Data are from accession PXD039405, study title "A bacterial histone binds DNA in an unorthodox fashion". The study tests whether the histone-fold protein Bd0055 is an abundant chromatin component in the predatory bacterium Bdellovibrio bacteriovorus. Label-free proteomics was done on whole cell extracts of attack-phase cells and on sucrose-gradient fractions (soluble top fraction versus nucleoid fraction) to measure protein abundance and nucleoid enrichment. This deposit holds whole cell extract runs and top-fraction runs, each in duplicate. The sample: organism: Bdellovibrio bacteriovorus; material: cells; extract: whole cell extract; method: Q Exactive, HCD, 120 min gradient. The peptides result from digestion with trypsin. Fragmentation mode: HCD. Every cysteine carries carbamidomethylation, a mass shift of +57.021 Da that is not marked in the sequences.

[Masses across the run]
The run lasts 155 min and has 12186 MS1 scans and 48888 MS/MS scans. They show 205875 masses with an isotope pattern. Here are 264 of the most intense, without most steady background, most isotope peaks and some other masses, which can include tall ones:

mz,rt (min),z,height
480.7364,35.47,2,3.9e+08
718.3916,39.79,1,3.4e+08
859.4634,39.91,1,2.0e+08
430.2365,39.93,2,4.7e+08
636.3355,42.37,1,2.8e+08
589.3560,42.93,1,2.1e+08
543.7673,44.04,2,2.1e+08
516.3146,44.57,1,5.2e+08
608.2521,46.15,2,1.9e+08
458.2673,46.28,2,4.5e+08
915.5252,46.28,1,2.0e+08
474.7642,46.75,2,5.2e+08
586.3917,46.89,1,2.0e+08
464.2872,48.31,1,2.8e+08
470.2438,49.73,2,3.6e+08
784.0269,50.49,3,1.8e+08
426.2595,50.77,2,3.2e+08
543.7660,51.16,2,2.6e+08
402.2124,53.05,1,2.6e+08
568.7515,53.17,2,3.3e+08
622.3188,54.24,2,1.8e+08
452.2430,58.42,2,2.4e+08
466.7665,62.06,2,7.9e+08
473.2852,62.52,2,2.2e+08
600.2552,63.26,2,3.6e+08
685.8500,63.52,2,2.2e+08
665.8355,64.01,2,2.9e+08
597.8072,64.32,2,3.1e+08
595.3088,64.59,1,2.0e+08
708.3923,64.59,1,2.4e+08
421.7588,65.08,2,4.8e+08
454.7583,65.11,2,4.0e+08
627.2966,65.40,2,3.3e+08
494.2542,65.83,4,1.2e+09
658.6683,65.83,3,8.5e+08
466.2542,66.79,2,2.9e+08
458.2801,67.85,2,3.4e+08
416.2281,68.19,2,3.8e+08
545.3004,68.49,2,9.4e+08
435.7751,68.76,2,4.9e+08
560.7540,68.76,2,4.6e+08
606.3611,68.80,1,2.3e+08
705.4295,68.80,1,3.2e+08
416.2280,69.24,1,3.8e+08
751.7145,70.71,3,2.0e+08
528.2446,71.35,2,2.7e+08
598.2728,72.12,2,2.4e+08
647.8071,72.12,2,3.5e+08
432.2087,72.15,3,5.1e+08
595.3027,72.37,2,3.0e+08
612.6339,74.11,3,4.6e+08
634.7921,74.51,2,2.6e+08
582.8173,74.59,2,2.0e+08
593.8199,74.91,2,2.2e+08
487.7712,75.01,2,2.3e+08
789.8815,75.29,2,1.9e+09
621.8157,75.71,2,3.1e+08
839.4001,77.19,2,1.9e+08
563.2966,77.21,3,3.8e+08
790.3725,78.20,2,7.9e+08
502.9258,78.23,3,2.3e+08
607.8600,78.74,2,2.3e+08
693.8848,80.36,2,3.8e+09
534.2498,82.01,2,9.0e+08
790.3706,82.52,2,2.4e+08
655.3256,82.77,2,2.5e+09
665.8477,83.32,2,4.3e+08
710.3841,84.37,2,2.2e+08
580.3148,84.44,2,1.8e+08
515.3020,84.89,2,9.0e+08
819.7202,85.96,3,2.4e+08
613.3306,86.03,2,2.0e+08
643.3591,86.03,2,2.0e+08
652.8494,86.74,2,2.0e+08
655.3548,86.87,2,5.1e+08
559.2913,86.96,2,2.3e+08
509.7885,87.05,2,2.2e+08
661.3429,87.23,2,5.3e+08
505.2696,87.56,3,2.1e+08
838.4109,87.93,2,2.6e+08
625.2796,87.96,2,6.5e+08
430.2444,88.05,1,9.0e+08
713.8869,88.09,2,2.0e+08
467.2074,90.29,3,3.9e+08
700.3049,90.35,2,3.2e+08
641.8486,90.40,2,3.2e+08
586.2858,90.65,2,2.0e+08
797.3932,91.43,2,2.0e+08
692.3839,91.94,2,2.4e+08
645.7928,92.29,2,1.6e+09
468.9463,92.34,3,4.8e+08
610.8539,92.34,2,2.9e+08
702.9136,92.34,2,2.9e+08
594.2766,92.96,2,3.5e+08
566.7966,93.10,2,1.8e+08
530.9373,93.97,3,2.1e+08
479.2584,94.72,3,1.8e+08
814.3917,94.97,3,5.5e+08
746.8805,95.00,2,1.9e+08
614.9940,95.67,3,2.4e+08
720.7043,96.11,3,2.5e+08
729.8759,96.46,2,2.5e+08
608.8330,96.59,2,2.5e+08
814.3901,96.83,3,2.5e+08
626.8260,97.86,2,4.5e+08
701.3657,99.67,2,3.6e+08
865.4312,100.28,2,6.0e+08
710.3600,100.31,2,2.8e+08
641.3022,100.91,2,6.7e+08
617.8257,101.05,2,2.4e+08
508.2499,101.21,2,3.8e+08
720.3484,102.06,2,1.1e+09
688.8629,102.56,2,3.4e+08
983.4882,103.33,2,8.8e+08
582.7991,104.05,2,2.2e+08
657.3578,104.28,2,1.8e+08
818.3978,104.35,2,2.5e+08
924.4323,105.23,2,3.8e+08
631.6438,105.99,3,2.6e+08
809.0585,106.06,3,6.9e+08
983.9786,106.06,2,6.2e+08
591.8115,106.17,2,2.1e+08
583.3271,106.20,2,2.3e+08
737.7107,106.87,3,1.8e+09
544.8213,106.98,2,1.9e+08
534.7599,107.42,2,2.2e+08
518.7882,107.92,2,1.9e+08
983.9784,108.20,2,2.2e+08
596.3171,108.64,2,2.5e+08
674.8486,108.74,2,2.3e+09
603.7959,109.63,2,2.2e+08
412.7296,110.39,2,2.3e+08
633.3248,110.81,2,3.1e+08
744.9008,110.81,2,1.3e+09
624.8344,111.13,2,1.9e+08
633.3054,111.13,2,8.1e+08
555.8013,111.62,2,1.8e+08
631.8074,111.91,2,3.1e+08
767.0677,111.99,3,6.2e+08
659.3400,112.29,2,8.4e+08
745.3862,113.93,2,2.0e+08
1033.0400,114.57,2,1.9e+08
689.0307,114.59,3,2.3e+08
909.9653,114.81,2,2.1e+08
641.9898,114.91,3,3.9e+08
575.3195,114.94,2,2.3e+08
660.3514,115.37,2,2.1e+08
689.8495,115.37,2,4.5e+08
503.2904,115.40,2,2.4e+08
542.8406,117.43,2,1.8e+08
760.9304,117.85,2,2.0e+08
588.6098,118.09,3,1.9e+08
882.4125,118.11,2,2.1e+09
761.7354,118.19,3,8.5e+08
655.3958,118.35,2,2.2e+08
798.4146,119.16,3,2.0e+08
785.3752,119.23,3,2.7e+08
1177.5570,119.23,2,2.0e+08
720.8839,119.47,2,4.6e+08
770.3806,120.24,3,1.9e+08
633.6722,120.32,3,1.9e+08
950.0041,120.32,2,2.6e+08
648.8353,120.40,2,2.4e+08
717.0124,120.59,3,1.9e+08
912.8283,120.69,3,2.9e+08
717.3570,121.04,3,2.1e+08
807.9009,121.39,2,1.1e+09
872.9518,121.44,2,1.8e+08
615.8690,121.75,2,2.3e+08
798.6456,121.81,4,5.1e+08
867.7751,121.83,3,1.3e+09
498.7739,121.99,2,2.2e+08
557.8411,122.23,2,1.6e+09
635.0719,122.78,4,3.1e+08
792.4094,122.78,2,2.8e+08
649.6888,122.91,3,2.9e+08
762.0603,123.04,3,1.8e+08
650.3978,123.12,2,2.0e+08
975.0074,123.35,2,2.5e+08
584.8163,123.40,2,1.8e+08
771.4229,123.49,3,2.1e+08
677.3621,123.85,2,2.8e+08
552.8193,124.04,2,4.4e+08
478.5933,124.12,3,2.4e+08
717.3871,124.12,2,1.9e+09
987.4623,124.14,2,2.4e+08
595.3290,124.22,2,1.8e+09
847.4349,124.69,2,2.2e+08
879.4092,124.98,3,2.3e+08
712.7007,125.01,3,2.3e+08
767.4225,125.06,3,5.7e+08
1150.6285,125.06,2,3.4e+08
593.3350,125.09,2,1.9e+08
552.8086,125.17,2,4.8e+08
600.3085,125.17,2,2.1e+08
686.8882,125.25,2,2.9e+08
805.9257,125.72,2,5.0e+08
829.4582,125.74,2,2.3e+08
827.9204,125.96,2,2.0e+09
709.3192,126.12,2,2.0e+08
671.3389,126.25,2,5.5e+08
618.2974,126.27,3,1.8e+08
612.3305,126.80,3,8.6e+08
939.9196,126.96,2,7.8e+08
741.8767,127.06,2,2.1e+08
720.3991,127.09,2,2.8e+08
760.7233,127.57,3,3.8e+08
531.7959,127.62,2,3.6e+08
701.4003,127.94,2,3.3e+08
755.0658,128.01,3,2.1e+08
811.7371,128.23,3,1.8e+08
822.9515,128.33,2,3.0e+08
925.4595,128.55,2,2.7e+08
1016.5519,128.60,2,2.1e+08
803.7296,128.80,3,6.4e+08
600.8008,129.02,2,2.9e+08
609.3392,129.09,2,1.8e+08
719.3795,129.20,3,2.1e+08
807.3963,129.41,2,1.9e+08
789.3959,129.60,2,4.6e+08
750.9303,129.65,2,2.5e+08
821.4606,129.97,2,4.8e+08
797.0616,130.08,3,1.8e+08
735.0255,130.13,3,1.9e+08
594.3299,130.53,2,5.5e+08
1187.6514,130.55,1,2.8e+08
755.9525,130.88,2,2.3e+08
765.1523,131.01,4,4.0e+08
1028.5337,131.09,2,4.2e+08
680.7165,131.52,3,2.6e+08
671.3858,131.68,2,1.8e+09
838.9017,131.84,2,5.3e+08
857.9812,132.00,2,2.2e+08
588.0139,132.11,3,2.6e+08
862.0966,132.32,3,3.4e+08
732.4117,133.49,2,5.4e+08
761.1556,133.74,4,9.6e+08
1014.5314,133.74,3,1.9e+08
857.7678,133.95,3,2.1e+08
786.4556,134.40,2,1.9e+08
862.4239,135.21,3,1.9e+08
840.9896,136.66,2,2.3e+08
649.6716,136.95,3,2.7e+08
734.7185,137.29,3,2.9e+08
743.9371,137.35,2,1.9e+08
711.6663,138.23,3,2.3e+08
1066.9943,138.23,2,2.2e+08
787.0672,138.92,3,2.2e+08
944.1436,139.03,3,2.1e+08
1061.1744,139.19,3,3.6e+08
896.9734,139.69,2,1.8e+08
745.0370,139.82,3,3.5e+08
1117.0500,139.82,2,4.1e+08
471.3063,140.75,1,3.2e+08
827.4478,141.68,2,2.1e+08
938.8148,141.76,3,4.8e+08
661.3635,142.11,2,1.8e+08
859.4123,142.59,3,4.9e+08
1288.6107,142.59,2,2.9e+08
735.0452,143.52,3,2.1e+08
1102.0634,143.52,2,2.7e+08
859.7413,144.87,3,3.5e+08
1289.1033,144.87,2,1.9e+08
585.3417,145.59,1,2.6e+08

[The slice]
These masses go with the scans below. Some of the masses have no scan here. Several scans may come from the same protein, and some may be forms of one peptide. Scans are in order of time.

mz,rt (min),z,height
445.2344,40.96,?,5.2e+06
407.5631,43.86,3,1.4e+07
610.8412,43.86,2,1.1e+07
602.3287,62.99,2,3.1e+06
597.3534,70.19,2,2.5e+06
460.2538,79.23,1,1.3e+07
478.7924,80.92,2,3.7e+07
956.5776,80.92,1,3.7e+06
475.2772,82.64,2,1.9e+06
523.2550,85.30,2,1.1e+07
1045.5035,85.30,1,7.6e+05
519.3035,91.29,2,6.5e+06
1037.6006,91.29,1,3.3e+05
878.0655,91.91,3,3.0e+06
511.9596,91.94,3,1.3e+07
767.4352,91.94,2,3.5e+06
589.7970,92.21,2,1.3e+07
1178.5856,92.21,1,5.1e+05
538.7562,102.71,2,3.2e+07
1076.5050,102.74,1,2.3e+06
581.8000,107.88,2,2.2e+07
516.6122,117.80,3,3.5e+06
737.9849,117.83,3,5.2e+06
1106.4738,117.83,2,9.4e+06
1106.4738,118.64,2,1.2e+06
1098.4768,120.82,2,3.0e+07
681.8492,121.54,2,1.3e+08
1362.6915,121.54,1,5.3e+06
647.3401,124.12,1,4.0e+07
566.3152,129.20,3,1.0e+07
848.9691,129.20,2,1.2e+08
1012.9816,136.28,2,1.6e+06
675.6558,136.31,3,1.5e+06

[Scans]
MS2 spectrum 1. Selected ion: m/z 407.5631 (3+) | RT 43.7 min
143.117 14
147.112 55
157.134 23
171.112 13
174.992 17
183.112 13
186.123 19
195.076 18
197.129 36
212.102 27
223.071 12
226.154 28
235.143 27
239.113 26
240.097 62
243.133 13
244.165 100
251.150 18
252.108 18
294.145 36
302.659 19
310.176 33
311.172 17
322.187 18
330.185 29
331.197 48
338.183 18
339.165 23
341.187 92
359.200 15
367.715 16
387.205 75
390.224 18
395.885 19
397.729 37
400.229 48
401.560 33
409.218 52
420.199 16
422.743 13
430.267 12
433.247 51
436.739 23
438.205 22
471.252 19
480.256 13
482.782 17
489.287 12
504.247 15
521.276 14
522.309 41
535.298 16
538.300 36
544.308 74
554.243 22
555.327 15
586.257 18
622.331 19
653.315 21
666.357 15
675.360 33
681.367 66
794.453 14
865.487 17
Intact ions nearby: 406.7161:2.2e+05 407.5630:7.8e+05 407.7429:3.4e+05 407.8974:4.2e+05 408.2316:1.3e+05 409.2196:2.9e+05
Peak assignments: y_1 = 147.112; y_2 = 244.165; y_3 = 331.197; y_4 = 430.267; y_5 = 544.308; y_6 = 681.367; y_6²⁺ = 341.187; y_7 = 794.453; y_7²⁺ = 397.729; y_8 = 865.487; y_8²⁺ = 433.247; y_9²⁺ = 482.782; y_2-H2O = 226.154; y_10-NH3²⁺ = 538.300; b_2-H2O = 239.113; b_2-NH3 = 240.097; b_3-H2O = 338.183; b_3-NH3 = 339.165; b_4-H2O = 409.218; b_6-H2O²⁺ = 330.185; b_7-H2O²⁺ = 387.205; b_8-H2O²⁺ = 436.739; b_9-H2O²⁺ = 480.256; parent-H2O³⁺ = 401.560; VA-CO internal = 143.117; VA internal = 171.112; LH internal = 251.150; HN internal = 252.108; ALH internal = 322.187; HNVS internal = 438.205
First choice: QQVALHNVSPK
How sure: 50%
Other contenders: QQVAIHNVSPK - 50%
The I/L forms fit the peaks equally well.
From: ABC transporter, substrate binding protein (appA, Q6ML31)

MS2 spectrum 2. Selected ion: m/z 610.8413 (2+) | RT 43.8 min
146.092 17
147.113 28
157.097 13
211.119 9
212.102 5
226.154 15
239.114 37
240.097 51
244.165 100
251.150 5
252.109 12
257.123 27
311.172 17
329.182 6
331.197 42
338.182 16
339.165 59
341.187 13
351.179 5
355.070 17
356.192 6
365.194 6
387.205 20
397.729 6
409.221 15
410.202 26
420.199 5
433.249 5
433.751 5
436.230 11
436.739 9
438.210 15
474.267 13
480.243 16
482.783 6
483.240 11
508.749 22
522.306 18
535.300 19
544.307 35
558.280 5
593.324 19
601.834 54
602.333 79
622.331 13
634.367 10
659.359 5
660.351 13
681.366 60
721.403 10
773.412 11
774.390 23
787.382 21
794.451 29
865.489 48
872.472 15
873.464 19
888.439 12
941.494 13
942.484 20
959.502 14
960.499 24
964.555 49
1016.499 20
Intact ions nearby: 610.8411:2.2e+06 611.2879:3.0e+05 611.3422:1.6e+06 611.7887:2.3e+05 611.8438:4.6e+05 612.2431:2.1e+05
Peak assignments: y_1 = 147.113; y_2 = 244.165; y_3 = 331.197; y_5 = 544.307; y_6 = 681.366; y_6²⁺ = 341.187; y_7 = 794.451; y_7²⁺ = 397.729; y_8 = 865.489; y_8²⁺ = 433.249; y_9 = 964.555; y_9²⁺ = 482.783; b_2 = 257.123; b_3 = 356.192; y_2-H2O = 226.154; y_9-NH3²⁺ = 474.267; b_2-H2O = 239.114; b_2-NH3 = 240.097; b_3-H2O = 338.182; b_3-NH3 = 339.165; b_4-H2O = 409.221; b_4-NH3 = 410.202; b_5-H2O = 522.306; b_6-H2O = 659.359; b_6-NH3 = 660.351; b_7-NH3 = 774.390; b_7-H2O²⁺ = 387.205; b_8-H2O = 872.472; b_8-NH3 = 873.464; b_8-H2O²⁺ = 436.739; b_9-H2O = 959.502; parent-H2O²⁺ = 601.834; parent-NH3²⁺ = 602.333; LH internal = 251.150; HN internal = 252.109; HNV internal = 351.179; LHN internal = 365.194; ALHN internal = 436.230; HNVS internal = 438.210; y_8²⁺ iso1 = 433.751
First choice: QQVALHNVSPK
How sure: 50%
Other contenders: QQVAIHNVSPK - 50%
The I/L forms fit the peaks equally well.
From: ABC transporter, substrate binding protein (appA, Q6ML31)

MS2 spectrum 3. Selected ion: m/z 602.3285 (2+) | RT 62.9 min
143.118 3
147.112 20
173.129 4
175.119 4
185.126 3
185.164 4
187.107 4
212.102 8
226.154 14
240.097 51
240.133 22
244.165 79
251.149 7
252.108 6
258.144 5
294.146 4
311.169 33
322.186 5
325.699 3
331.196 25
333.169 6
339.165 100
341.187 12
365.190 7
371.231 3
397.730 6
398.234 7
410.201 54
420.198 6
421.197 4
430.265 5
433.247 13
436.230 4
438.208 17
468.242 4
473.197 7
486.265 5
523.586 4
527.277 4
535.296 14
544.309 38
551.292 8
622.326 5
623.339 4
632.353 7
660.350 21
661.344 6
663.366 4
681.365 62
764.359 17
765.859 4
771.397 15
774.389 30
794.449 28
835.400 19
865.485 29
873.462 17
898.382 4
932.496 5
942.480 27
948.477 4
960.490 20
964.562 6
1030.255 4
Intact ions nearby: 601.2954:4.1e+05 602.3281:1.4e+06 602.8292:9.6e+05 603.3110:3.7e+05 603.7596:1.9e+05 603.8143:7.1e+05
Peak assignments: y_1 = 147.112; y_2 = 244.165; y_3 = 331.196; y_4 = 430.265; y_5 = 544.309; y_6 = 681.365; y_6²⁺ = 341.187; y_7 = 794.449; y_7²⁺ = 397.730; y_8 = 865.485; y_8²⁺ = 433.247; y_9 = 964.562; b_2 = 240.097; b_3 = 339.165; b_4 = 410.201; b_6 = 660.350; b_7 = 774.389; b_8 = 873.462; b_9 = 960.490; y_2-H2O = 226.154; y_5-NH3 = 527.277; y_6-H2O = 663.366; b_9-H2O = 942.480; a_2 = 212.102; a_3 = 311.169; a_6 = 632.353; a_9 = 932.496; AL internal = 185.126; VS internal = 187.107; LH internal = 251.149; HN internal = 252.108; ALH internal = 322.186; LHN internal = 365.190; ALHN internal = 436.230; HNVS internal = 438.208
First choice: [-17.0265]-QQVALHNVSPK
How sure: 50%
Other contenders: [-17.0265]-QQVAIHNVSPK - 50%
The I/L forms fit the peaks equally well.
From: ABC transporter, substrate binding protein (appA, Q6ML31)

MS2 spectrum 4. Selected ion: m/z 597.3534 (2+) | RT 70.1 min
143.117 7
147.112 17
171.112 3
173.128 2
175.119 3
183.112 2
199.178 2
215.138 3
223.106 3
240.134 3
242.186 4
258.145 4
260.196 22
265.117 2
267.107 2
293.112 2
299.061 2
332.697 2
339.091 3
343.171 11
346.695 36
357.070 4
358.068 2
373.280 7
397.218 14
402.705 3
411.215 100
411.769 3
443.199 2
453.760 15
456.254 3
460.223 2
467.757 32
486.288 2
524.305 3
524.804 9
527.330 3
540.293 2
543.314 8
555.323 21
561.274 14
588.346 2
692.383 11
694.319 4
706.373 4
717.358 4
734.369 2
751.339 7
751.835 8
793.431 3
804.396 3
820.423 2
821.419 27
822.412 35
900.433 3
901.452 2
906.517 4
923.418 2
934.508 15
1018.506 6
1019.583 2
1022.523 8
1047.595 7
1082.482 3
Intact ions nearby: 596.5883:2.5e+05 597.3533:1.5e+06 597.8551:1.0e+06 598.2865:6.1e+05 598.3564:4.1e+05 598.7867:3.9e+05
Peak assignments: y_1 = 147.112; y_2 = 260.196; y_3 = 373.280; b_3 = 343.171; b_4 = 456.254; b_5 = 555.323; b_6 = 692.383; b_6²⁺ = 346.695; b_7 = 821.419; b_7²⁺ = 411.215; b_8 = 934.508; b_8²⁺ = 467.757; b_9 = 1047.595; y_2-H2O = 242.186; y_9-H2O = 1019.583; b_7-NH3 = 804.396; b_7-NH3²⁺ = 402.705; a_5 = 527.330; a_7 = 793.431; a_8 = 906.517; parent-H2O²⁺ = 588.346; HE internal = 267.107
First choice: RADLVHEILK
How sure: 99%
Other contenders: none in contention
From: ABC transporter, substrate binding protein (appA, Q6ML31)
Apparently also in the isolation window: LDM[+15.9949]NYGPEIK, charge 2, m/z 598.29; its peaks: y_4 = 486.288; y_5 = 543.314; y_6 = 706.373; y_7 = 820.423; y_9 = 1082.482

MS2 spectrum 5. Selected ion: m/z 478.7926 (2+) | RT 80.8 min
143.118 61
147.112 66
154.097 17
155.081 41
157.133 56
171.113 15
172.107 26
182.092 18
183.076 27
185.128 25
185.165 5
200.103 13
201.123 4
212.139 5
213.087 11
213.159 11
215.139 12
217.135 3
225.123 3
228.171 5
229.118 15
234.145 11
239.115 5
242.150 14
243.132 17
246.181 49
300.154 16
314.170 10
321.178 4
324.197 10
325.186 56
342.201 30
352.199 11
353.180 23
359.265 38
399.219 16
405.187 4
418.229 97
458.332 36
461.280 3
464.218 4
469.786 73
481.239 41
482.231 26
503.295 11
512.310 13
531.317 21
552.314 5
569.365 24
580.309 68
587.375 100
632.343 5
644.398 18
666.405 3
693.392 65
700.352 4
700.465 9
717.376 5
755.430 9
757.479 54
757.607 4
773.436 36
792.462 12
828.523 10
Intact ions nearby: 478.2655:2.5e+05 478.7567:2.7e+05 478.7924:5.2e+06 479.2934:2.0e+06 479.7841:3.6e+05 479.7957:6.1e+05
Peak assignments: y_1 = 147.112; y_2 = 246.181; y_3 = 359.265; y_4 = 458.332; y_5 = 587.375; y_6 = 700.465; y_7 = 757.479; y_8 = 828.523; b_2 = 200.103; y_2-H2O = 228.171; y_5-H2O = 569.365; b_2-H2O = 182.092; b_2-NH3 = 183.076; b_3-H2O = 239.115; b_4-H2O = 352.199; b_4-NH3 = 353.180; b_5-H2O = 481.239; b_6-H2O = 580.309; b_7-H2O = 693.392; b_8-H2O = 792.462; a_2 = 172.107; parent-H2O²⁺ = 469.786; GI-CO internal = 143.118; GI internal = 171.113; VL-CO internal = 185.165; EV-CO internal = 201.123; VL internal = 213.159; IE-CO internal = 215.139; IE-H2O internal = 225.123; EV internal = 229.118; AGI internal = 242.150; IE internal = 243.132; GIE internal = 300.154; IEV internal = 342.201
First choice: QAGIEVLVK
How sure: 99%
Other contenders: none in contention
From: ABC transporter, substrate binding protein (appA, Q6ML31)
Apparently also in the isolation window: ALEIIPSSK, charge 2, m/z 479.28; its peaks: b_2 = 185.128; y_2 = 234.145; b_3 = 314.170; y_3 = 321.178; y_4 = 418.229; y_5 = 531.317; y_6 = 644.398; y_7 = 773.436

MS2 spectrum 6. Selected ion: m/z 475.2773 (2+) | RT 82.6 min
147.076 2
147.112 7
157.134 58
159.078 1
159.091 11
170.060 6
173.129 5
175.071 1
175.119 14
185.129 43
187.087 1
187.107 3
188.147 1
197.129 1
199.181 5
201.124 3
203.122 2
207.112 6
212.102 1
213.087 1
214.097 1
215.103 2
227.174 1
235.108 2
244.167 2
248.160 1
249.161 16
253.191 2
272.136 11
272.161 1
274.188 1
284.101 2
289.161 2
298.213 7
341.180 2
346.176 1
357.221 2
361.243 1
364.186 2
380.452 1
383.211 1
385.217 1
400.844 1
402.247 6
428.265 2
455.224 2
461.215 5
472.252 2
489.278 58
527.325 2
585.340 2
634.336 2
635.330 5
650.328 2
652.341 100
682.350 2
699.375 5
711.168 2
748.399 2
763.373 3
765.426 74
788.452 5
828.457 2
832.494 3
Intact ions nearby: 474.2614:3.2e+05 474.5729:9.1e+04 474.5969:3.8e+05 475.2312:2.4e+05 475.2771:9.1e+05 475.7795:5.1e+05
Peak assignments: y_1 = 175.119; y_2 = 289.161; y_3 = 402.247; y_4 = 489.278; y_5 = 652.341; y_6 = 765.426; b_2 = 185.129; b_3 = 298.213; y_2-NH3 = 272.136; y_3-NH3 = 385.217; y_4-NH3 = 472.252; y_5-H2O = 634.336; y_6-NH3 = 748.399; a_2 = 157.134; SI-CO internal = 173.129; LL-CO internal = 199.181; SI internal = 201.124; LL internal = 227.174; LYS-H2O internal = 346.176; LYS internal = 364.186
First choice: ALLYSINR
How sure: 99%
Other contenders: none in contention
From: ABC transporter, substrate binding protein (appA, Q6ML31)

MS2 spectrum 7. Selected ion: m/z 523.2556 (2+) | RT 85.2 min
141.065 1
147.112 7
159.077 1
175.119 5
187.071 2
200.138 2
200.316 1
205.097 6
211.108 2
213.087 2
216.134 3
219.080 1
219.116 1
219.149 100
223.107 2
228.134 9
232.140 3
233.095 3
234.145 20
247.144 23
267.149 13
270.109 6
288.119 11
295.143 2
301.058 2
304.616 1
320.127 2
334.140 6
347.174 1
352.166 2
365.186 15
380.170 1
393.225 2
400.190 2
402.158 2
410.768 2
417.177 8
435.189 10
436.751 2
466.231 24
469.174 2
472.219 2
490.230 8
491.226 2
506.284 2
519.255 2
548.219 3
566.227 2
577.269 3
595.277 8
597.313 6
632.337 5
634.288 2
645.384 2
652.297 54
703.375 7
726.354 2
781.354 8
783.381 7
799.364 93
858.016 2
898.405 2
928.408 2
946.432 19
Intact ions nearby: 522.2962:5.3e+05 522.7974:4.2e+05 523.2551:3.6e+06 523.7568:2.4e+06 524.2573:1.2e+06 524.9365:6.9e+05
Peak assignments: y_1 = 147.112; y_2 = 234.145; y_3 = 365.186; y_4 = 466.231; y_5 = 595.277; y_6 = 652.297; y_7 = 799.364; y_7²⁺ = 400.190; y_8 = 946.432; b_2 = 247.144; y_2-H2O = 216.134; y_3-H2O = 347.174; y_5-H2O = 577.269; y_6-H2O = 634.288; y_7-H2O = 781.354; a_2 = 219.149; GE-CO internal = 159.077; GE internal = 187.071; FG internal = 205.097; MS internal = 219.080; TM internal = 233.095; FF-CO internal = 267.149; GET-H2O internal = 270.109; GET internal = 288.119; FF internal = 295.143; TMS internal = 320.127; FGE internal = 334.140; FFG internal = 352.166; FGET internal = 435.189
First choice: VFFGETMSK
How sure: 99%
Other contenders: none in contention
From: ABC transporter, substrate binding protein (appA, Q6ML31)

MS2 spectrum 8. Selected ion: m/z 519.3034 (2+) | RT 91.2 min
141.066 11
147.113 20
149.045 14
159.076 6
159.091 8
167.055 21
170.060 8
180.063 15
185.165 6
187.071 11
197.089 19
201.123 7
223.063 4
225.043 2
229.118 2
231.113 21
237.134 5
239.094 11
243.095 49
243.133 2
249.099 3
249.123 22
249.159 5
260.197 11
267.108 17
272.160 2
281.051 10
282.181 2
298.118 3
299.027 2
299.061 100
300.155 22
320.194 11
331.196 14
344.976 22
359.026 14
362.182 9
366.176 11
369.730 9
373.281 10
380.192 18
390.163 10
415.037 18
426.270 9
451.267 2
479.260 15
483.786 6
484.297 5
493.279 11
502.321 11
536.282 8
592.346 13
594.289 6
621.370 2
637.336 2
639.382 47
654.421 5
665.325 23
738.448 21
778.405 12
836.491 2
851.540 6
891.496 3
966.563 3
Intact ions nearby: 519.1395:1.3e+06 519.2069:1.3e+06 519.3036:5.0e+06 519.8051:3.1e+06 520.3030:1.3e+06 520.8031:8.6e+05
Compared with scan 4, this peptide measures about 156.10 Da lighter. Recurring here: scan 4's y_1, y_2 and y_3. Moved by the same mass: that scan's b_3 to 187.071 (b_2 here), b_4 to 300.155 (b_3 here), b_6 to 536.282 (b_5 here), b_7 to 665.325 (b_6 here), b_8 to 778.405 (b_7 here).
Peak assignments: y_1 = 147.113; y_2 = 260.197; y_3 = 373.281; y_4 = 502.321; y_5 = 639.382; y_5²⁺ = 320.194; y_6 = 738.448; y_6²⁺ = 369.730; y_7 = 851.540; y_7²⁺ = 426.270; y_8 = 966.563; y_8²⁺ = 483.786; b_2 = 187.071; b_3 = 300.155; b_5 = 536.282; b_6 = 665.325; b_7 = 778.405; b_8 = 891.496; y_5-H2O = 621.370; a_2 = 159.076; a_3 = 272.160; HEI-H2O internal = 362.182; VHE internal = 366.176; HEI internal = 380.192; LVHE internal = 479.260; HEIL internal = 493.279
First choice: ADLVHEILK
How sure: 99%
Other contenders: none in contention
From: ABC transporter, substrate binding protein (appA, Q6ML31)

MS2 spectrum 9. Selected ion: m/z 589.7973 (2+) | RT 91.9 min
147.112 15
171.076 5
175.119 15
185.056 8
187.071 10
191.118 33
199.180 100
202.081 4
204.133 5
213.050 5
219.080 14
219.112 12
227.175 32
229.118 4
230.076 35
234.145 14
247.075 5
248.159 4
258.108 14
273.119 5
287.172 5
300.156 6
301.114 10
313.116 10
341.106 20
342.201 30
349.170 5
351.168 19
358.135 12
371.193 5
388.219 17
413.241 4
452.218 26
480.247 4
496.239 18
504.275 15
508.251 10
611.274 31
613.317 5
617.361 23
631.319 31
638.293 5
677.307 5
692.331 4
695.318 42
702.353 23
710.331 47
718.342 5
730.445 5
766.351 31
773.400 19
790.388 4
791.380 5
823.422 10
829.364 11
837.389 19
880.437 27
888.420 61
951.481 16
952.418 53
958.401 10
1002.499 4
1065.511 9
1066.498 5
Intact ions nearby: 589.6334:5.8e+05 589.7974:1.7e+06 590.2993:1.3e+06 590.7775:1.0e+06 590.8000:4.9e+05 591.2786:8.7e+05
Peak assignments: y_1 = 147.112; y_2 = 204.133; y_3 = 351.168; y_4 = 452.218; y_5 = 638.293; y_6 = 695.318; y_7 = 766.351; y_8 = 837.389; y_9 = 952.418; y_10 = 1065.511; b_2 = 227.175; b_3 = 342.201; b_4 = 413.241; y_3-CH4SO = 287.172; y_4-CH4SO = 388.219; y_6-CH4SO = 631.319; y_6-H2O = 677.307; y_7-CH4SO = 702.353; y_9-CH4SO = 888.420; a_2 = 199.180; DAA internal = 258.108; LDA internal = 300.156; LDAA internal = 371.193
First choice: LLDAAGWTM[+15.9949]GK
How sure: 99%
Other contenders: none in contention
From: ABC transporter, substrate binding protein (appA, Q6ML31)
Apparently also in the isolation window: DNAGIVDFDSK, charge 2, m/z 590.78; its peaks: b_2 = 230.076; y_2 = 234.145; b_3 = 301.114; y_3 = 349.170; b_4 = 358.135; y_4 = 496.239; y_6 = 710.331; y_7 = 823.422; y_8 = 880.437; y_9 = 951.481

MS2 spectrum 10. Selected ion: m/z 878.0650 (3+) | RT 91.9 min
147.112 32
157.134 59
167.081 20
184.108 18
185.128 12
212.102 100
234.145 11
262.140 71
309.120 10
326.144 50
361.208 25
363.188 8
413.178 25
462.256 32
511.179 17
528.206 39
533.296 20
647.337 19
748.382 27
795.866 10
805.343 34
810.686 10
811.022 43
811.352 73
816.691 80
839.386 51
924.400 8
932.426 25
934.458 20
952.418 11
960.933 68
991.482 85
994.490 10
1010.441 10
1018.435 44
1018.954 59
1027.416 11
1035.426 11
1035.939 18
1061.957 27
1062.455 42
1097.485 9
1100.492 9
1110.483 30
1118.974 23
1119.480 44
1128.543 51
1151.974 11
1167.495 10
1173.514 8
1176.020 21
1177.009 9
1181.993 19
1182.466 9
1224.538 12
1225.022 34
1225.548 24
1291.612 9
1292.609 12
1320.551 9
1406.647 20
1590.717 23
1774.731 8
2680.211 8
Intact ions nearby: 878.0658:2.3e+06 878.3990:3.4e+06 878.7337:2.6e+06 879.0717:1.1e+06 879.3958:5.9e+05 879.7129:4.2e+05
Peak assignments: y_1 = 147.112; y_2 = 262.140; y_3 = 361.208; y_4 = 462.256; y_5 = 533.296; y_6 = 647.337; y_7 = 748.382; y_8 = 934.458; y_9 = 991.482; y_10 = 1128.543; y_11 = 1291.612; y_14 = 1590.717; y_14²⁺ = 795.866; y_15²⁺ = 839.386; y_16²⁺ = 932.426; y_17²⁺ = 960.933; y_18²⁺ = 1018.435; y_19²⁺ = 1061.957; y_20²⁺ = 1118.974; y_21²⁺ = 1176.020; y_22²⁺ = 1224.538; y_22³⁺ = 816.691; b_2 = 185.128; y_17-NH3²⁺ = 952.418; y_20-NH3²⁺ = 1110.483; y_21-NH3²⁺ = 1167.495; b_22-H2O²⁺ = 1177.009; a_2 = 157.134; PN-CO internal = 184.108; PN internal = 212.102; PNN internal = 326.144; PNNS internal = 413.178; PNNSN[+0.9840] internal = 528.206; y_19²⁺ iso1 = 1062.455; y_20²⁺ iso1 = 1119.480; y_11 iso1 = 1292.609
First choice: AIPNNSN[+0.9840]GWSGQNYHGWTNATVDK
How sure: 98%
Other contenders: none in contention
From: ABC transporter, substrate binding protein (appA, Q6ML31)

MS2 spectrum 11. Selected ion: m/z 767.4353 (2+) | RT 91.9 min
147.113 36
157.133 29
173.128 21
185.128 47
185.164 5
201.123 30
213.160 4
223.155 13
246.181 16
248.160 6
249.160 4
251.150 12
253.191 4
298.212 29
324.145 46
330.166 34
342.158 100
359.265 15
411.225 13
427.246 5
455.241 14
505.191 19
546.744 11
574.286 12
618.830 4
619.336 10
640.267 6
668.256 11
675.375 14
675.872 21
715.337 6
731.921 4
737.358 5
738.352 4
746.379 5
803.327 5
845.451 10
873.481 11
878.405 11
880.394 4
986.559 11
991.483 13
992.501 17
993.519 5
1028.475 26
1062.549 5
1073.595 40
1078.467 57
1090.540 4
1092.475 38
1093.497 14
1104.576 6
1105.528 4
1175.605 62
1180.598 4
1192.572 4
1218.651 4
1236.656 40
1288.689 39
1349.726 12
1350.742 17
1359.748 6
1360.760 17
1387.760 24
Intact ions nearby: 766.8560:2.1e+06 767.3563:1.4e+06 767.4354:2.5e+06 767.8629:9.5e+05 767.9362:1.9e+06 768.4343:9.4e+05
Relative to scan 6, the neutral mass is about 584.32 Da heavier. The peaks in common include that scan's b_2 and b_3. Moved by the same mass: that scan's y_2 to 873.481 (y_7 here), y_3 to 986.559 (y_8 here), y_4 to 1073.595 (y_9 here), y_5 to 1236.656 (y_10 here).
Peak assignments: y_1 = 147.113; y_2 = 246.181; y_3 = 359.265; y_7 = 873.481; y_8 = 986.559; y_9 = 1073.595; y_10 = 1236.656; y_10²⁺ = 618.830; y_11²⁺ = 675.375; y_12²⁺ = 731.921; b_2 = 185.128; b_3 = 298.212; b_10 = 1175.605; b_11 = 1288.689; b_12 = 1387.760; y_10-H2O = 1218.651; a_2 = 157.133; y_11²⁺ iso1 = 675.872
First choice: ALLYSINREDLVK
How sure: 99%
Other contenders: none in contention
From: ABC transporter, substrate binding protein (appA, Q6ML31)
Apparently also in the isolation window: GFHIPEDYYYTK, charge 2, m/z 766.86; its peaks: y_2 = 248.160; b_3 = 342.158; y_3 = 411.225; b_4 = 455.241; y_4 = 574.286; y_8 = 1078.467

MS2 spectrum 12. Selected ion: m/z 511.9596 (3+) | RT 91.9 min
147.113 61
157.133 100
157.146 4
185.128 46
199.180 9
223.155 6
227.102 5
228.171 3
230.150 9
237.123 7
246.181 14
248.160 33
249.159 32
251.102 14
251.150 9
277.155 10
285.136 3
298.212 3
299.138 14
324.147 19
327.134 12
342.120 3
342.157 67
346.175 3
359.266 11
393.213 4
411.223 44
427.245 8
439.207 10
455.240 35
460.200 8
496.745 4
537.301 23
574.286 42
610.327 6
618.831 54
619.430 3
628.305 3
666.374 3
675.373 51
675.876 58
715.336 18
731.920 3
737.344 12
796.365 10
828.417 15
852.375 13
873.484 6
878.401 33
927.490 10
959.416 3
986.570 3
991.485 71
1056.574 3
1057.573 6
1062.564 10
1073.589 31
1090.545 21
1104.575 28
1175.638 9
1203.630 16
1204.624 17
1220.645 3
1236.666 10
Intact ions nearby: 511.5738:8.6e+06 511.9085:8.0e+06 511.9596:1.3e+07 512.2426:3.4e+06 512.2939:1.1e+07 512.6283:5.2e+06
Same neutral mass as scan 11, in a different charge state and at about the same time. Recurring here: scan 11's y_3, y_7, y_8, y_9, y_10, y_10²⁺, y_11²⁺ and y_12²⁺.
Peak assignments: y_1 = 147.113; y_2 = 246.181; y_3 = 359.266; y_7 = 873.484; y_8 = 986.570; y_9 = 1073.589; y_9²⁺ = 537.301; y_10 = 1236.666; y_10²⁺ = 618.831; y_11²⁺ = 675.373; y_12²⁺ = 731.920; b_2 = 185.128; b_3 = 298.212; y_2-H2O = 228.171; y_9-NH3 = 1056.574; y_10-NH3²⁺ = 610.327; y_11-H2O²⁺ = 666.374; a_2 = 157.133; y_11²⁺ iso1 = 675.876
First choice: ALLYSINREDLVK
How sure: 99%
Other contenders: none in contention
From: ABC transporter, substrate binding protein (appA, Q6ML31)
Apparently also in the isolation window: GFHIPEDYYYTK, charge 3, m/z 511.57; its peaks: y_2 = 248.160; b_3 = 342.157; y_3 = 411.223; b_4 = 455.240; y_4 = 574.286; b_7 = 796.365; y_6 = 852.375

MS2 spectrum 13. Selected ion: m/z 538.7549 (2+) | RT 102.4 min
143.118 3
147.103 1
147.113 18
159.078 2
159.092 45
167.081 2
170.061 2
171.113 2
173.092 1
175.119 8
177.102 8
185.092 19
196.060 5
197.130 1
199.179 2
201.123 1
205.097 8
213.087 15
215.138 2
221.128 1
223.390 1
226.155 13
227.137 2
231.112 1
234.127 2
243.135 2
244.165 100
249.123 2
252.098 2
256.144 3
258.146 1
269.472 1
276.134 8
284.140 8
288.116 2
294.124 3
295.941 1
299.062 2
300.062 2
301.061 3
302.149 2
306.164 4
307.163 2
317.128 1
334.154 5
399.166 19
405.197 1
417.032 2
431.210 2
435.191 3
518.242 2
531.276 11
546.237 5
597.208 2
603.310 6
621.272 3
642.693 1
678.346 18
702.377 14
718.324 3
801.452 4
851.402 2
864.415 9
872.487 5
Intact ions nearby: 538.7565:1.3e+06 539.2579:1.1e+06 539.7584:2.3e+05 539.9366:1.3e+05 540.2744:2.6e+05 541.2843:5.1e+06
Peak assignments: y_1 = 147.113; y_2 = 244.165; y_5 = 531.276; y_6 = 678.346; y_7 = 864.415; b_2 = 213.087; b_3 = 399.166; b_4 = 546.237; b_6 = 718.324; y_2-H2O = 226.155; y_2-NH3 = 227.137; a_2 = 185.092; a_4 = 518.242; TA internal = 173.092; FT-CO internal = 221.128; FT-H2O internal = 231.112; FT internal = 249.123; PW-CO internal = 256.144; PW internal = 284.140; WF internal = 334.154; PWF internal = 431.210; Imm-W = 159.092
First choice: DPWFTADPK
How sure: 99%
Other contenders: none in contention
From: ABC transporter, substrate binding protein (appA, Q6ML31)

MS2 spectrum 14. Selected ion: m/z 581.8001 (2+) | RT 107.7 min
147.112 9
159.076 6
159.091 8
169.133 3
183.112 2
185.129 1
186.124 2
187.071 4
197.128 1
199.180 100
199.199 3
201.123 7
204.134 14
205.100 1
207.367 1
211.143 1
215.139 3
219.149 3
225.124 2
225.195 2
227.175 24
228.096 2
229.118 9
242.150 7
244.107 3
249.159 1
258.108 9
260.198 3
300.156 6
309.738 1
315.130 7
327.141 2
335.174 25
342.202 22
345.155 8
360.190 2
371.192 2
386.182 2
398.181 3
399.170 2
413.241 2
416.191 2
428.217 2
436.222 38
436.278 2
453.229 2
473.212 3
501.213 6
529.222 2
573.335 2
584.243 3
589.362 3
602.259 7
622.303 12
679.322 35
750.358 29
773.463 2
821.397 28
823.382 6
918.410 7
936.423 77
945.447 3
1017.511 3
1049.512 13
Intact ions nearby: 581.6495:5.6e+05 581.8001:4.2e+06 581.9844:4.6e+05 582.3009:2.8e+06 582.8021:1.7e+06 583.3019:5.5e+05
Compared with scan 9, this peptide measures about 15.99 Da lighter. The peaks in common include scan 9's b_2, b_3, b_4, y_1 and y_2. Moved by the same mass: that scan's y_3 to 335.174, y_4 to 436.222, y_5 to 622.303, y_6 to 679.322, y_7 to 750.358.
Peak assignments: y_1 = 147.112; y_2 = 204.134; y_3 = 335.174; y_4 = 436.222; y_5 = 622.303; y_6 = 679.322; y_7 = 750.358; y_8 = 821.397; y_9 = 936.423; y_10 = 1049.512; b_2 = 227.175; b_3 = 342.202; b_4 = 413.241; y_2-H2O = 186.124; y_9-H2O = 918.410; a_2 = 199.180; DA-CO internal = 159.076; DA internal = 187.071; LD-CO internal = 201.123; LD internal = 229.118; GW internal = 244.107; DAA internal = 258.108; LDA internal = 300.156; DAAG internal = 315.130; GWT internal = 345.155; LDAA internal = 371.192; AAGW internal = 386.182; AGWT internal = 416.191; Imm-W = 159.091
First choice: LLDAAGWTMGK
How sure: 99%
Other contenders: none in contention
From: ABC transporter, substrate binding protein (appA, Q6ML31)

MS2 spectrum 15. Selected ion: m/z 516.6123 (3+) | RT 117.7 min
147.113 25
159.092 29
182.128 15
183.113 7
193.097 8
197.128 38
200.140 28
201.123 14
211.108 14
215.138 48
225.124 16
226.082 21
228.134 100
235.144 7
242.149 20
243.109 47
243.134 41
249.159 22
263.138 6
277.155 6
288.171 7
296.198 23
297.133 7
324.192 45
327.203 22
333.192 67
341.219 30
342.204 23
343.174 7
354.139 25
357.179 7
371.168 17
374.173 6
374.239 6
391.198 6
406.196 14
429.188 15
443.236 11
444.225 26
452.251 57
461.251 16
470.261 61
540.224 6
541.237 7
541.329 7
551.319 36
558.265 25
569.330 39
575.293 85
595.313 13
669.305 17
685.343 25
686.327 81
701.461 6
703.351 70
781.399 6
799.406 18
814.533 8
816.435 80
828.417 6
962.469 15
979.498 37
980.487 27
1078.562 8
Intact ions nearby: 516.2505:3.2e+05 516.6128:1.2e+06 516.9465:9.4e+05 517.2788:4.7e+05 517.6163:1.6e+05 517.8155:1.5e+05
Peak assignments: y_1 = 147.113; y_2 = 333.192; y_3 = 461.251; y_4 = 575.293; y_5 = 703.351; y_6 = 816.435; y_7 = 979.498; y_8 = 1078.562; b_2 = 243.134; b_3 = 342.204; b_4 = 470.261; b_5 = 569.330; y_3-NH3 = 444.225; y_4-NH3 = 558.265; y_5-NH3 = 686.327; y_6-NH3 = 799.406; y_7-NH3 = 962.469; b_2-H2O = 225.124; b_3-H2O = 324.192; b_4-H2O = 452.251; b_5-H2O = 551.319; a_2 = 215.138; VQ-CO internal = 200.140; VQ internal = 228.134; VY-CO internal = 235.144; LQ internal = 242.149; QN internal = 243.109; YL-CO internal = 249.159; VY internal = 263.138; YL internal = 277.155; VQV internal = 327.203; LVQ internal = 341.219; QNQ internal = 371.168; QVY internal = 391.198; NQW internal = 429.188; Imm-W = 159.092
First choice: ELVQVYLQNQWK
How sure: 99%
Other contenders: none in contention
From: ABC transporter, substrate binding protein (appA, Q6ML31)

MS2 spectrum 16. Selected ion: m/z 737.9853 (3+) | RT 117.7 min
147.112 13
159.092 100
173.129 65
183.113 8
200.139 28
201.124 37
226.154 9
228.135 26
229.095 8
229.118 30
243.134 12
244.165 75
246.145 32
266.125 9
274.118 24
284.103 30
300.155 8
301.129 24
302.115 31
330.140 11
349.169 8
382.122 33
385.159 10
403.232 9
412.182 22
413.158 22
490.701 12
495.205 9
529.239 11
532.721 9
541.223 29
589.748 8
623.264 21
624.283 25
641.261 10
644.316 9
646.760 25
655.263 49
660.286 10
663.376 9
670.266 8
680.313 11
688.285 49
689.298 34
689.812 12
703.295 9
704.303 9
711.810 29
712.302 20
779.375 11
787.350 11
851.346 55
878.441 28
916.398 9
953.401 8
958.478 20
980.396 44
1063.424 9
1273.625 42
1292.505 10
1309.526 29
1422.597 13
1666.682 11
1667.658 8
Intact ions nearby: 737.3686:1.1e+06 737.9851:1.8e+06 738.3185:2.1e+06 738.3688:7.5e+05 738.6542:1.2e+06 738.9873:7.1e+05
Peak assignments: y_2 = 246.145; b_4 = 413.158; b_5 = 541.223; b_6 = 688.285; b_7 = 851.346; b_8 = 980.396; b_8²⁺ = 490.701; b_11 = 1309.526; b_11²⁺ = 655.263; b_12 = 1422.597; b_12²⁺ = 711.810; b_14 = 1666.682; y_2-H2O = 228.135; y_2-NH3 = 229.118; y_4-NH3 = 529.239; b_6-H2O = 670.266; b_7-CH4SO = 787.350; b_8-CH4SO = 916.398; b_9-H2O = 1063.424; b_11-NH3 = 1292.505; b_11-NH3²⁺ = 646.760; b_12-NH3²⁺ = 703.295; NN internal = 229.095; IE internal = 243.134; HQ internal = 266.125; DW-CO internal = 274.118; WN internal = 301.129; DW internal = 302.115; TNN internal = 330.140; Imm-W = 159.092
First choice: M[+15.9949]AGHQFYETNNIEDWNLN
How sure: 99%
Other contenders: none in contention
From: ABC transporter, substrate binding protein (appA, Q6ML31)

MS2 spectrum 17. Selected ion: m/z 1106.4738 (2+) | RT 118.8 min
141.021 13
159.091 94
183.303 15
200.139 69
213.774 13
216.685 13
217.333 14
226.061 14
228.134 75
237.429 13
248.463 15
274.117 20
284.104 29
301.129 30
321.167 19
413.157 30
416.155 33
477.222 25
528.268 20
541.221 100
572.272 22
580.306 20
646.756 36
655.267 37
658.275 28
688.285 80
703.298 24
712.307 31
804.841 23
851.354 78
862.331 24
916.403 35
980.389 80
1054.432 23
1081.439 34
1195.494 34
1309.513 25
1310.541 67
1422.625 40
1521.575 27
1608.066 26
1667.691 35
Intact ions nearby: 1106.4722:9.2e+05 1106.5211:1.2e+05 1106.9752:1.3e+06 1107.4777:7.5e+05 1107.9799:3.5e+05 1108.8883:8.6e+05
The same neutral mass as scan 16, in a different charge state. Recurring here: scan 16's b_4, b_5, b_6, b_7, b_8, b_11, b_11²⁺ and b_12.
Peak assignments: b_4 = 413.157; b_5 = 541.221; b_6 = 688.285; b_7 = 851.354; b_8 = 980.389; b_9 = 1081.439; b_10 = 1195.494; b_11 = 1309.513; b_11²⁺ = 655.267; b_12 = 1422.625; y_2-H2O = 228.134; b_5-CH4SO = 477.222; b_11-NH3²⁺ = 646.756; b_12-NH3²⁺ = 703.298; WN internal = 301.129; DWN internal = 416.155; Imm-W = 159.091
First choice: M[+15.9949]AGHQFYETNNIEDWNLN
How sure: 99%
Other contenders: none in contention
From: ABC transporter, substrate binding protein (appA, Q6ML31)

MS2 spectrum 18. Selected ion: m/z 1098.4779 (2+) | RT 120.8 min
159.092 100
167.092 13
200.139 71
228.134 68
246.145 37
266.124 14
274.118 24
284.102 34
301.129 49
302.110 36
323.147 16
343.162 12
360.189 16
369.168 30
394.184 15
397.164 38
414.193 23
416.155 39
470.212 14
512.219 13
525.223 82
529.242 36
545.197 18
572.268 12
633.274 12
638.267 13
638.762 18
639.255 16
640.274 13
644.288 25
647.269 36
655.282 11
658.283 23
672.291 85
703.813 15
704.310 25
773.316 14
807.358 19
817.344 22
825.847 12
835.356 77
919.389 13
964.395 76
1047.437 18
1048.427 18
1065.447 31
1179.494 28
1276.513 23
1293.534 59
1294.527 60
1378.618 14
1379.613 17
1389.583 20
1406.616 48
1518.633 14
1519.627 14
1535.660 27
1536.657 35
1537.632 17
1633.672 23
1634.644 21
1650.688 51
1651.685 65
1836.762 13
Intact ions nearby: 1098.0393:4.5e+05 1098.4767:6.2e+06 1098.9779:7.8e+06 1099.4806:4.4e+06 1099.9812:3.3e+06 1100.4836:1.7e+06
Relative to scan 17, this peptide measures about 15.99 Da lighter. Shifted by that mass: scan 17's b_4 to 397.164, b_5 to 525.223, b_6 to 672.291, b_7 to 835.356, b_8 to 964.395.
Peak assignments: y_2 = 246.145; y_3 = 360.189; b_4 = 397.164; b_5 = 525.223; b_6 = 672.291; b_7 = 835.356; b_8 = 964.395; b_9 = 1065.447; b_10 = 1179.494; b_11 = 1293.534; b_11²⁺ = 647.269; b_12 = 1406.616; b_12²⁺ = 703.813; b_13 = 1535.660; b_14 = 1650.688; b_14²⁺ = 825.847; b_15 = 1836.762; y_2-H2O = 228.134; y_3-NH3 = 343.162; y_4-NH3 = 529.242; y_6-NH3 = 773.316; b_7-H2O = 817.344; b_9-H2O = 1047.437; b_9-NH3 = 1048.427; b_11-NH3 = 1276.513; b_11-H2O²⁺ = 638.267; b_11-NH3²⁺ = 638.762; b_12-NH3 = 1389.583; b_13-NH3 = 1518.633; b_14-NH3 = 1633.672; a_4 = 369.168; a_7 = 807.358; a_12 = 1378.618; HQ internal = 266.124; WN internal = 301.129; GHQ internal = 323.147; AGHQ internal = 394.184; DWN internal = 416.155; GHQF internal = 470.212; EDWN internal = 545.197; Imm-W = 159.092; b_12²⁺ iso1 = 704.310; b_11 iso1 = 1294.527; a_12 iso1 = 1379.613; b_13-NH3 iso1 = 1519.627; b_13 iso1 = 1536.657; b_14 iso1 = 1651.685
First choice: MAGHQFYETNNIEDWNLN
How sure: 99%
Other contenders: none in contention
From: ABC transporter, substrate binding protein (appA, Q6ML31)

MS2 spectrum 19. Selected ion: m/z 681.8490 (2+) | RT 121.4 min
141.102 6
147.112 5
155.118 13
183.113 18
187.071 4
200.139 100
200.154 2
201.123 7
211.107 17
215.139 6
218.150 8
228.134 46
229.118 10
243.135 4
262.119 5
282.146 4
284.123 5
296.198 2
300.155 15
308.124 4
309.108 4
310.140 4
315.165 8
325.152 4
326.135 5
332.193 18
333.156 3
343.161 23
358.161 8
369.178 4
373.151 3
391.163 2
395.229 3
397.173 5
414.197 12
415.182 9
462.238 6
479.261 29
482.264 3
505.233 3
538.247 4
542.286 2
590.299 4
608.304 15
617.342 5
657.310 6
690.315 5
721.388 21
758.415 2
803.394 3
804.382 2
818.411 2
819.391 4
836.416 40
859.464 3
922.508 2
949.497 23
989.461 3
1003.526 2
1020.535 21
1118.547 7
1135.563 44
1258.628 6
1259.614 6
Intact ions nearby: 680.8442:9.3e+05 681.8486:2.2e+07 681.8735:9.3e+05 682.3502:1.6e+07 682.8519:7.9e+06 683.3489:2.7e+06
Peak assignments: y_1 = 147.112; y_2 = 218.150; y_3 = 332.193; y_4 = 479.261; y_5 = 608.304; y_6 = 721.388; y_7 = 836.416; y_8 = 949.497; y_9 = 1020.535; y_10 = 1135.563; b_2 = 228.134; b_3 = 343.161; b_4 = 414.197; y_2-NH3 = 201.123; y_4-NH3 = 462.238; y_5-H2O = 590.299; y_7-H2O = 818.411; y_7-NH3 = 819.391; b_2-NH3 = 211.107; b_3-H2O = 325.152; b_3-NH3 = 326.135; b_4-NH3 = 397.173; a_2 = 200.139; a_3 = 315.165; DA internal = 187.071; LE-CO internal = 215.139; LD internal = 229.118; LE internal = 243.135; FN internal = 262.119; LDA internal = 300.155; FNA internal = 333.156; DLE internal = 358.161; EFN-H2O internal = 373.151; EFN internal = 391.163; DALD internal = 415.182; DLEF internal = 505.233
First choice: NLDALDLEFNAK
How sure: 99%
Other contenders: none in contention
From: ABC transporter, substrate binding protein (appA, Q6ML31)

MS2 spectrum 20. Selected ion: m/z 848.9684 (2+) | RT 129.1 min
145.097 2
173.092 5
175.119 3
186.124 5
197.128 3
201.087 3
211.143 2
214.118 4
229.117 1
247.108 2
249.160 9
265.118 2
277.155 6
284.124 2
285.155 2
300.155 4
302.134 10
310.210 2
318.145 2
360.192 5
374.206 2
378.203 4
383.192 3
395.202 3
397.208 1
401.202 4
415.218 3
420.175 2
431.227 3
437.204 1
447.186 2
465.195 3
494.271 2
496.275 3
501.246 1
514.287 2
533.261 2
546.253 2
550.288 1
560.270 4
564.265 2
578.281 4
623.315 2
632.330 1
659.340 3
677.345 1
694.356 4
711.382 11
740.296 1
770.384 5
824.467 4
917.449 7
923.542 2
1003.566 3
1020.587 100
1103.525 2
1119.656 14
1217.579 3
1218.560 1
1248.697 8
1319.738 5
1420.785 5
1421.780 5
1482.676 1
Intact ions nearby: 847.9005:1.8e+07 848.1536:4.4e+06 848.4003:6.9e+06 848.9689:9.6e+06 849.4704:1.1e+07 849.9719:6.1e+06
Peak assignments: y_1 = 175.119; y_3 = 501.246; y_5 = 711.382; y_6 = 824.467; y_7 = 923.542; y_8 = 1020.587; y_9 = 1119.656; y_10 = 1248.697; y_11 = 1319.738; y_12 = 1420.785; b_2 = 277.155; b_3 = 378.203; b_5 = 578.281; b_6 = 677.345; y_5-NH3 = 694.356; y_8-NH3 = 1003.566; b_3-H2O = 360.192; b_4-H2O = 431.227; b_5-H2O = 560.270; b_6-H2O = 659.340; a_2 = 249.160; a_5 = 550.288; TA-CO internal = 145.097; TA internal = 173.092; VP internal = 197.128; AE internal = 201.087; LP internal = 211.143; EV internal = 229.117; YT-H2O internal = 247.108; YT internal = 265.118; TAE-H2O internal = 284.124; AEV internal = 300.155; TAE internal = 302.134; PVL internal = 310.210; PLY internal = 374.206; AEVP internal = 397.208; TAEV internal = 401.202; YTAE internal = 465.195; y_12 iso1 = 1421.780
First choice: LYTAEVPVLPLYYR
How sure: 99%
Other contenders: none in contention
From: ABC transporter, substrate binding protein (appA, Q6ML31)

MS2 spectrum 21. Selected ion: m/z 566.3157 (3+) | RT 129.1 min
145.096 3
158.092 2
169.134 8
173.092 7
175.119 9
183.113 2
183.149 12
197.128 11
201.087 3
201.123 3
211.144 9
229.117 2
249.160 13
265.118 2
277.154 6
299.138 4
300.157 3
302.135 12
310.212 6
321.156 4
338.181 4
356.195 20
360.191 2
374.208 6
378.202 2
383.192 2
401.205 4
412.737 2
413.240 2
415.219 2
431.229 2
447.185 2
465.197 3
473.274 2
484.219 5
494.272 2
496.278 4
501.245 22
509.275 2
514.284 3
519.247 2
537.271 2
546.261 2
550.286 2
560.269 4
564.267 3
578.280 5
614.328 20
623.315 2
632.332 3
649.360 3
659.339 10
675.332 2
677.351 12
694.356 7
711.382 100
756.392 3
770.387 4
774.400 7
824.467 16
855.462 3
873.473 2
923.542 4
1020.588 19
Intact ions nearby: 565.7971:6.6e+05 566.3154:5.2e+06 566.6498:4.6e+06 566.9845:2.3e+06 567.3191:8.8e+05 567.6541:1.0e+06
The same neutral mass as scan 20, in a different charge state and at about the same time. The peaks in common include scan 20's b_5, b_6, y_1, y_3, y_5, y_6, y_7 and y_8.
Peak assignments: y_1 = 175.119; y_2 = 338.181; y_3 = 501.245; y_4 = 614.328; y_5 = 711.382; y_5²⁺ = 356.195; y_6 = 824.467; y_6²⁺ = 412.737; y_7 = 923.542; y_8 = 1020.588; b_2 = 277.154; b_3 = 378.202; b_5 = 578.280; b_6 = 677.351; b_7 = 774.400; b_8 = 873.473; y_1-NH3 = 158.092; y_2-NH3 = 321.156; y_3-NH3 = 484.219; y_5-NH3 = 694.356; b_3-H2O = 360.191; b_4-H2O = 431.229; b_5-H2O = 560.269; b_6-H2O = 659.339; b_7-H2O = 756.392; b_8-H2O = 855.462; a_2 = 249.160; a_5 = 550.286; a_6 = 649.360; TA-CO internal = 145.096; VP-CO internal = 169.134; TA internal = 173.092; LP-CO internal = 183.149; VP internal = 197.128; AE internal = 201.087; EV-CO internal = 201.123; LP internal = 211.144; EV internal = 229.117; YT internal = 265.118; AEV internal = 300.157; TAE internal = 302.135; PVL internal = 310.212; PLY internal = 374.208; TAEV internal = 401.205; YTAE internal = 465.197; PLYY internal = 537.271
First choice: LYTAEVPVLPLYYR
How sure: 99%
Other contenders: none in contention
From: ABC transporter, substrate binding protein (appA, Q6ML31)

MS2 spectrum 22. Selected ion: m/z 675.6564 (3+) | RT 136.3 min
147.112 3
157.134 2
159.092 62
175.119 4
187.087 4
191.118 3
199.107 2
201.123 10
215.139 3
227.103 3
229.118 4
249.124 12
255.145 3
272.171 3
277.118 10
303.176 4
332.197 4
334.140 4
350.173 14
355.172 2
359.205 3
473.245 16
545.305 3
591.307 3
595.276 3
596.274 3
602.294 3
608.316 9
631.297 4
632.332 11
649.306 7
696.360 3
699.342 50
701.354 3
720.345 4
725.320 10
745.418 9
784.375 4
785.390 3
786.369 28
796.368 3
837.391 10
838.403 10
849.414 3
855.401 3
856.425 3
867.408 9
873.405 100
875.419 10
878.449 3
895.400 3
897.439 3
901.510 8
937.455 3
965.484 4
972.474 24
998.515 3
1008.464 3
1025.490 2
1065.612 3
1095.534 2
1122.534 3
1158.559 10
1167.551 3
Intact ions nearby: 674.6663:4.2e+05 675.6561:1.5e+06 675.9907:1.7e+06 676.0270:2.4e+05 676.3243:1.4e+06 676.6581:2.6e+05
Peak assignments: y_1 = 175.119; y_2 = 272.171; y_3 = 359.205; y_4 = 473.245; y_5 = 602.294; y_6 = 699.342; y_6²⁺ = 350.173; y_7 = 786.369; y_8 = 873.405; y_9 = 972.474; y_10 = 1158.559; b_2 = 277.118; b_3 = 334.140; b_6 = 649.306; b_7 = 796.368; b_8 = 867.408; y_2-NH3 = 255.145; y_8-H2O = 855.401; b_6-H2O = 631.297; a_2 = 249.124; PE-CO internal = 199.107; PE internal = 227.103; ALF internal = 332.197; Imm-W = 159.092
First choice: FEGMALFAWVSSPENSPR
How sure: 99%
Other contenders: none in contention
From: ABC transporter, substrate binding protein (appA, Q6ML31)

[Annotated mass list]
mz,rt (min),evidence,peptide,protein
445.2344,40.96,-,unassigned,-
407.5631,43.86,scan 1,QQVALHNVSPK (I or L uncertain),appA
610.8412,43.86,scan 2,QQVALHNVSPK (I or L uncertain),appA
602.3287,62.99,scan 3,[-17.0265]-QQVALHNVSPK (I or L uncertain),appA
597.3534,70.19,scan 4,RADLVHEILK,appA
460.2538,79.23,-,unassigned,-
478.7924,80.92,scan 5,QAGIEVLVK,appA
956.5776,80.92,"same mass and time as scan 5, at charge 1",QAGIEVLVK,appA
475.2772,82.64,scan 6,ALLYSINR,appA
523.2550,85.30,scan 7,VFFGETMSK,appA
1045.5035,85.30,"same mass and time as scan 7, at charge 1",VFFGETMSK,appA
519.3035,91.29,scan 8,ADLVHEILK,appA
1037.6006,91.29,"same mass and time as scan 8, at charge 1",ADLVHEILK,appA
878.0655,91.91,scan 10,AIPNNSN[+0.9840]GWSGQNYHGWTNATVDK,appA
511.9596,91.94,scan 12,ALLYSINREDLVK,appA
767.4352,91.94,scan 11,ALLYSINREDLVK,appA
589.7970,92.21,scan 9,LLDAAGWTM[+15.9949]GK,appA
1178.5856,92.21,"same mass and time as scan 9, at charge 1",LLDAAGWTM[+15.9949]GK,appA
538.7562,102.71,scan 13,DPWFTADPK,appA
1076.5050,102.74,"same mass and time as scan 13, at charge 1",DPWFTADPK,appA
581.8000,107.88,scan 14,LLDAAGWTMGK,appA
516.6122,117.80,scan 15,ELVQVYLQNQWK,appA
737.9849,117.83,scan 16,M[+15.9949]AGHQFYETNNIEDWNLN,appA
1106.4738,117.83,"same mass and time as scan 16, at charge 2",M[+15.9949]AGHQFYETNNIEDWNLN,appA
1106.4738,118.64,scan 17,M[+15.9949]AGHQFYETNNIEDWNLN,appA
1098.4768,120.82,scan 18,MAGHQFYETNNIEDWNLN,appA
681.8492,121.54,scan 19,NLDALDLEFNAK,appA
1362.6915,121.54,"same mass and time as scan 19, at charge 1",NLDALDLEFNAK,appA
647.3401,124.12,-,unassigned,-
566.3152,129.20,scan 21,LYTAEVPVLPLYYR,appA
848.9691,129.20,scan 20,LYTAEVPVLPLYYR,appA
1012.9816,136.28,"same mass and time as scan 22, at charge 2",FEGMALFAWVSSPENSPR,appA
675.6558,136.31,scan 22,FEGMALFAWVSSPENSPR,appA

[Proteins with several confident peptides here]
- Scans 1, 2, 3, 4, 5, 6, 7, 8, 9, 10, 11, 12, 13, 14, 15, 16, 17, 18, 19, 20, 21 and 22: 15 peptides of ABC transporter, substrate binding protein (appA, Q6ML31). These scans cover residues 323-335, 342-361, 376-386, 411-431, 437-445, 448-465, 472-507, 509-532 and 547-564 of its 564 residues.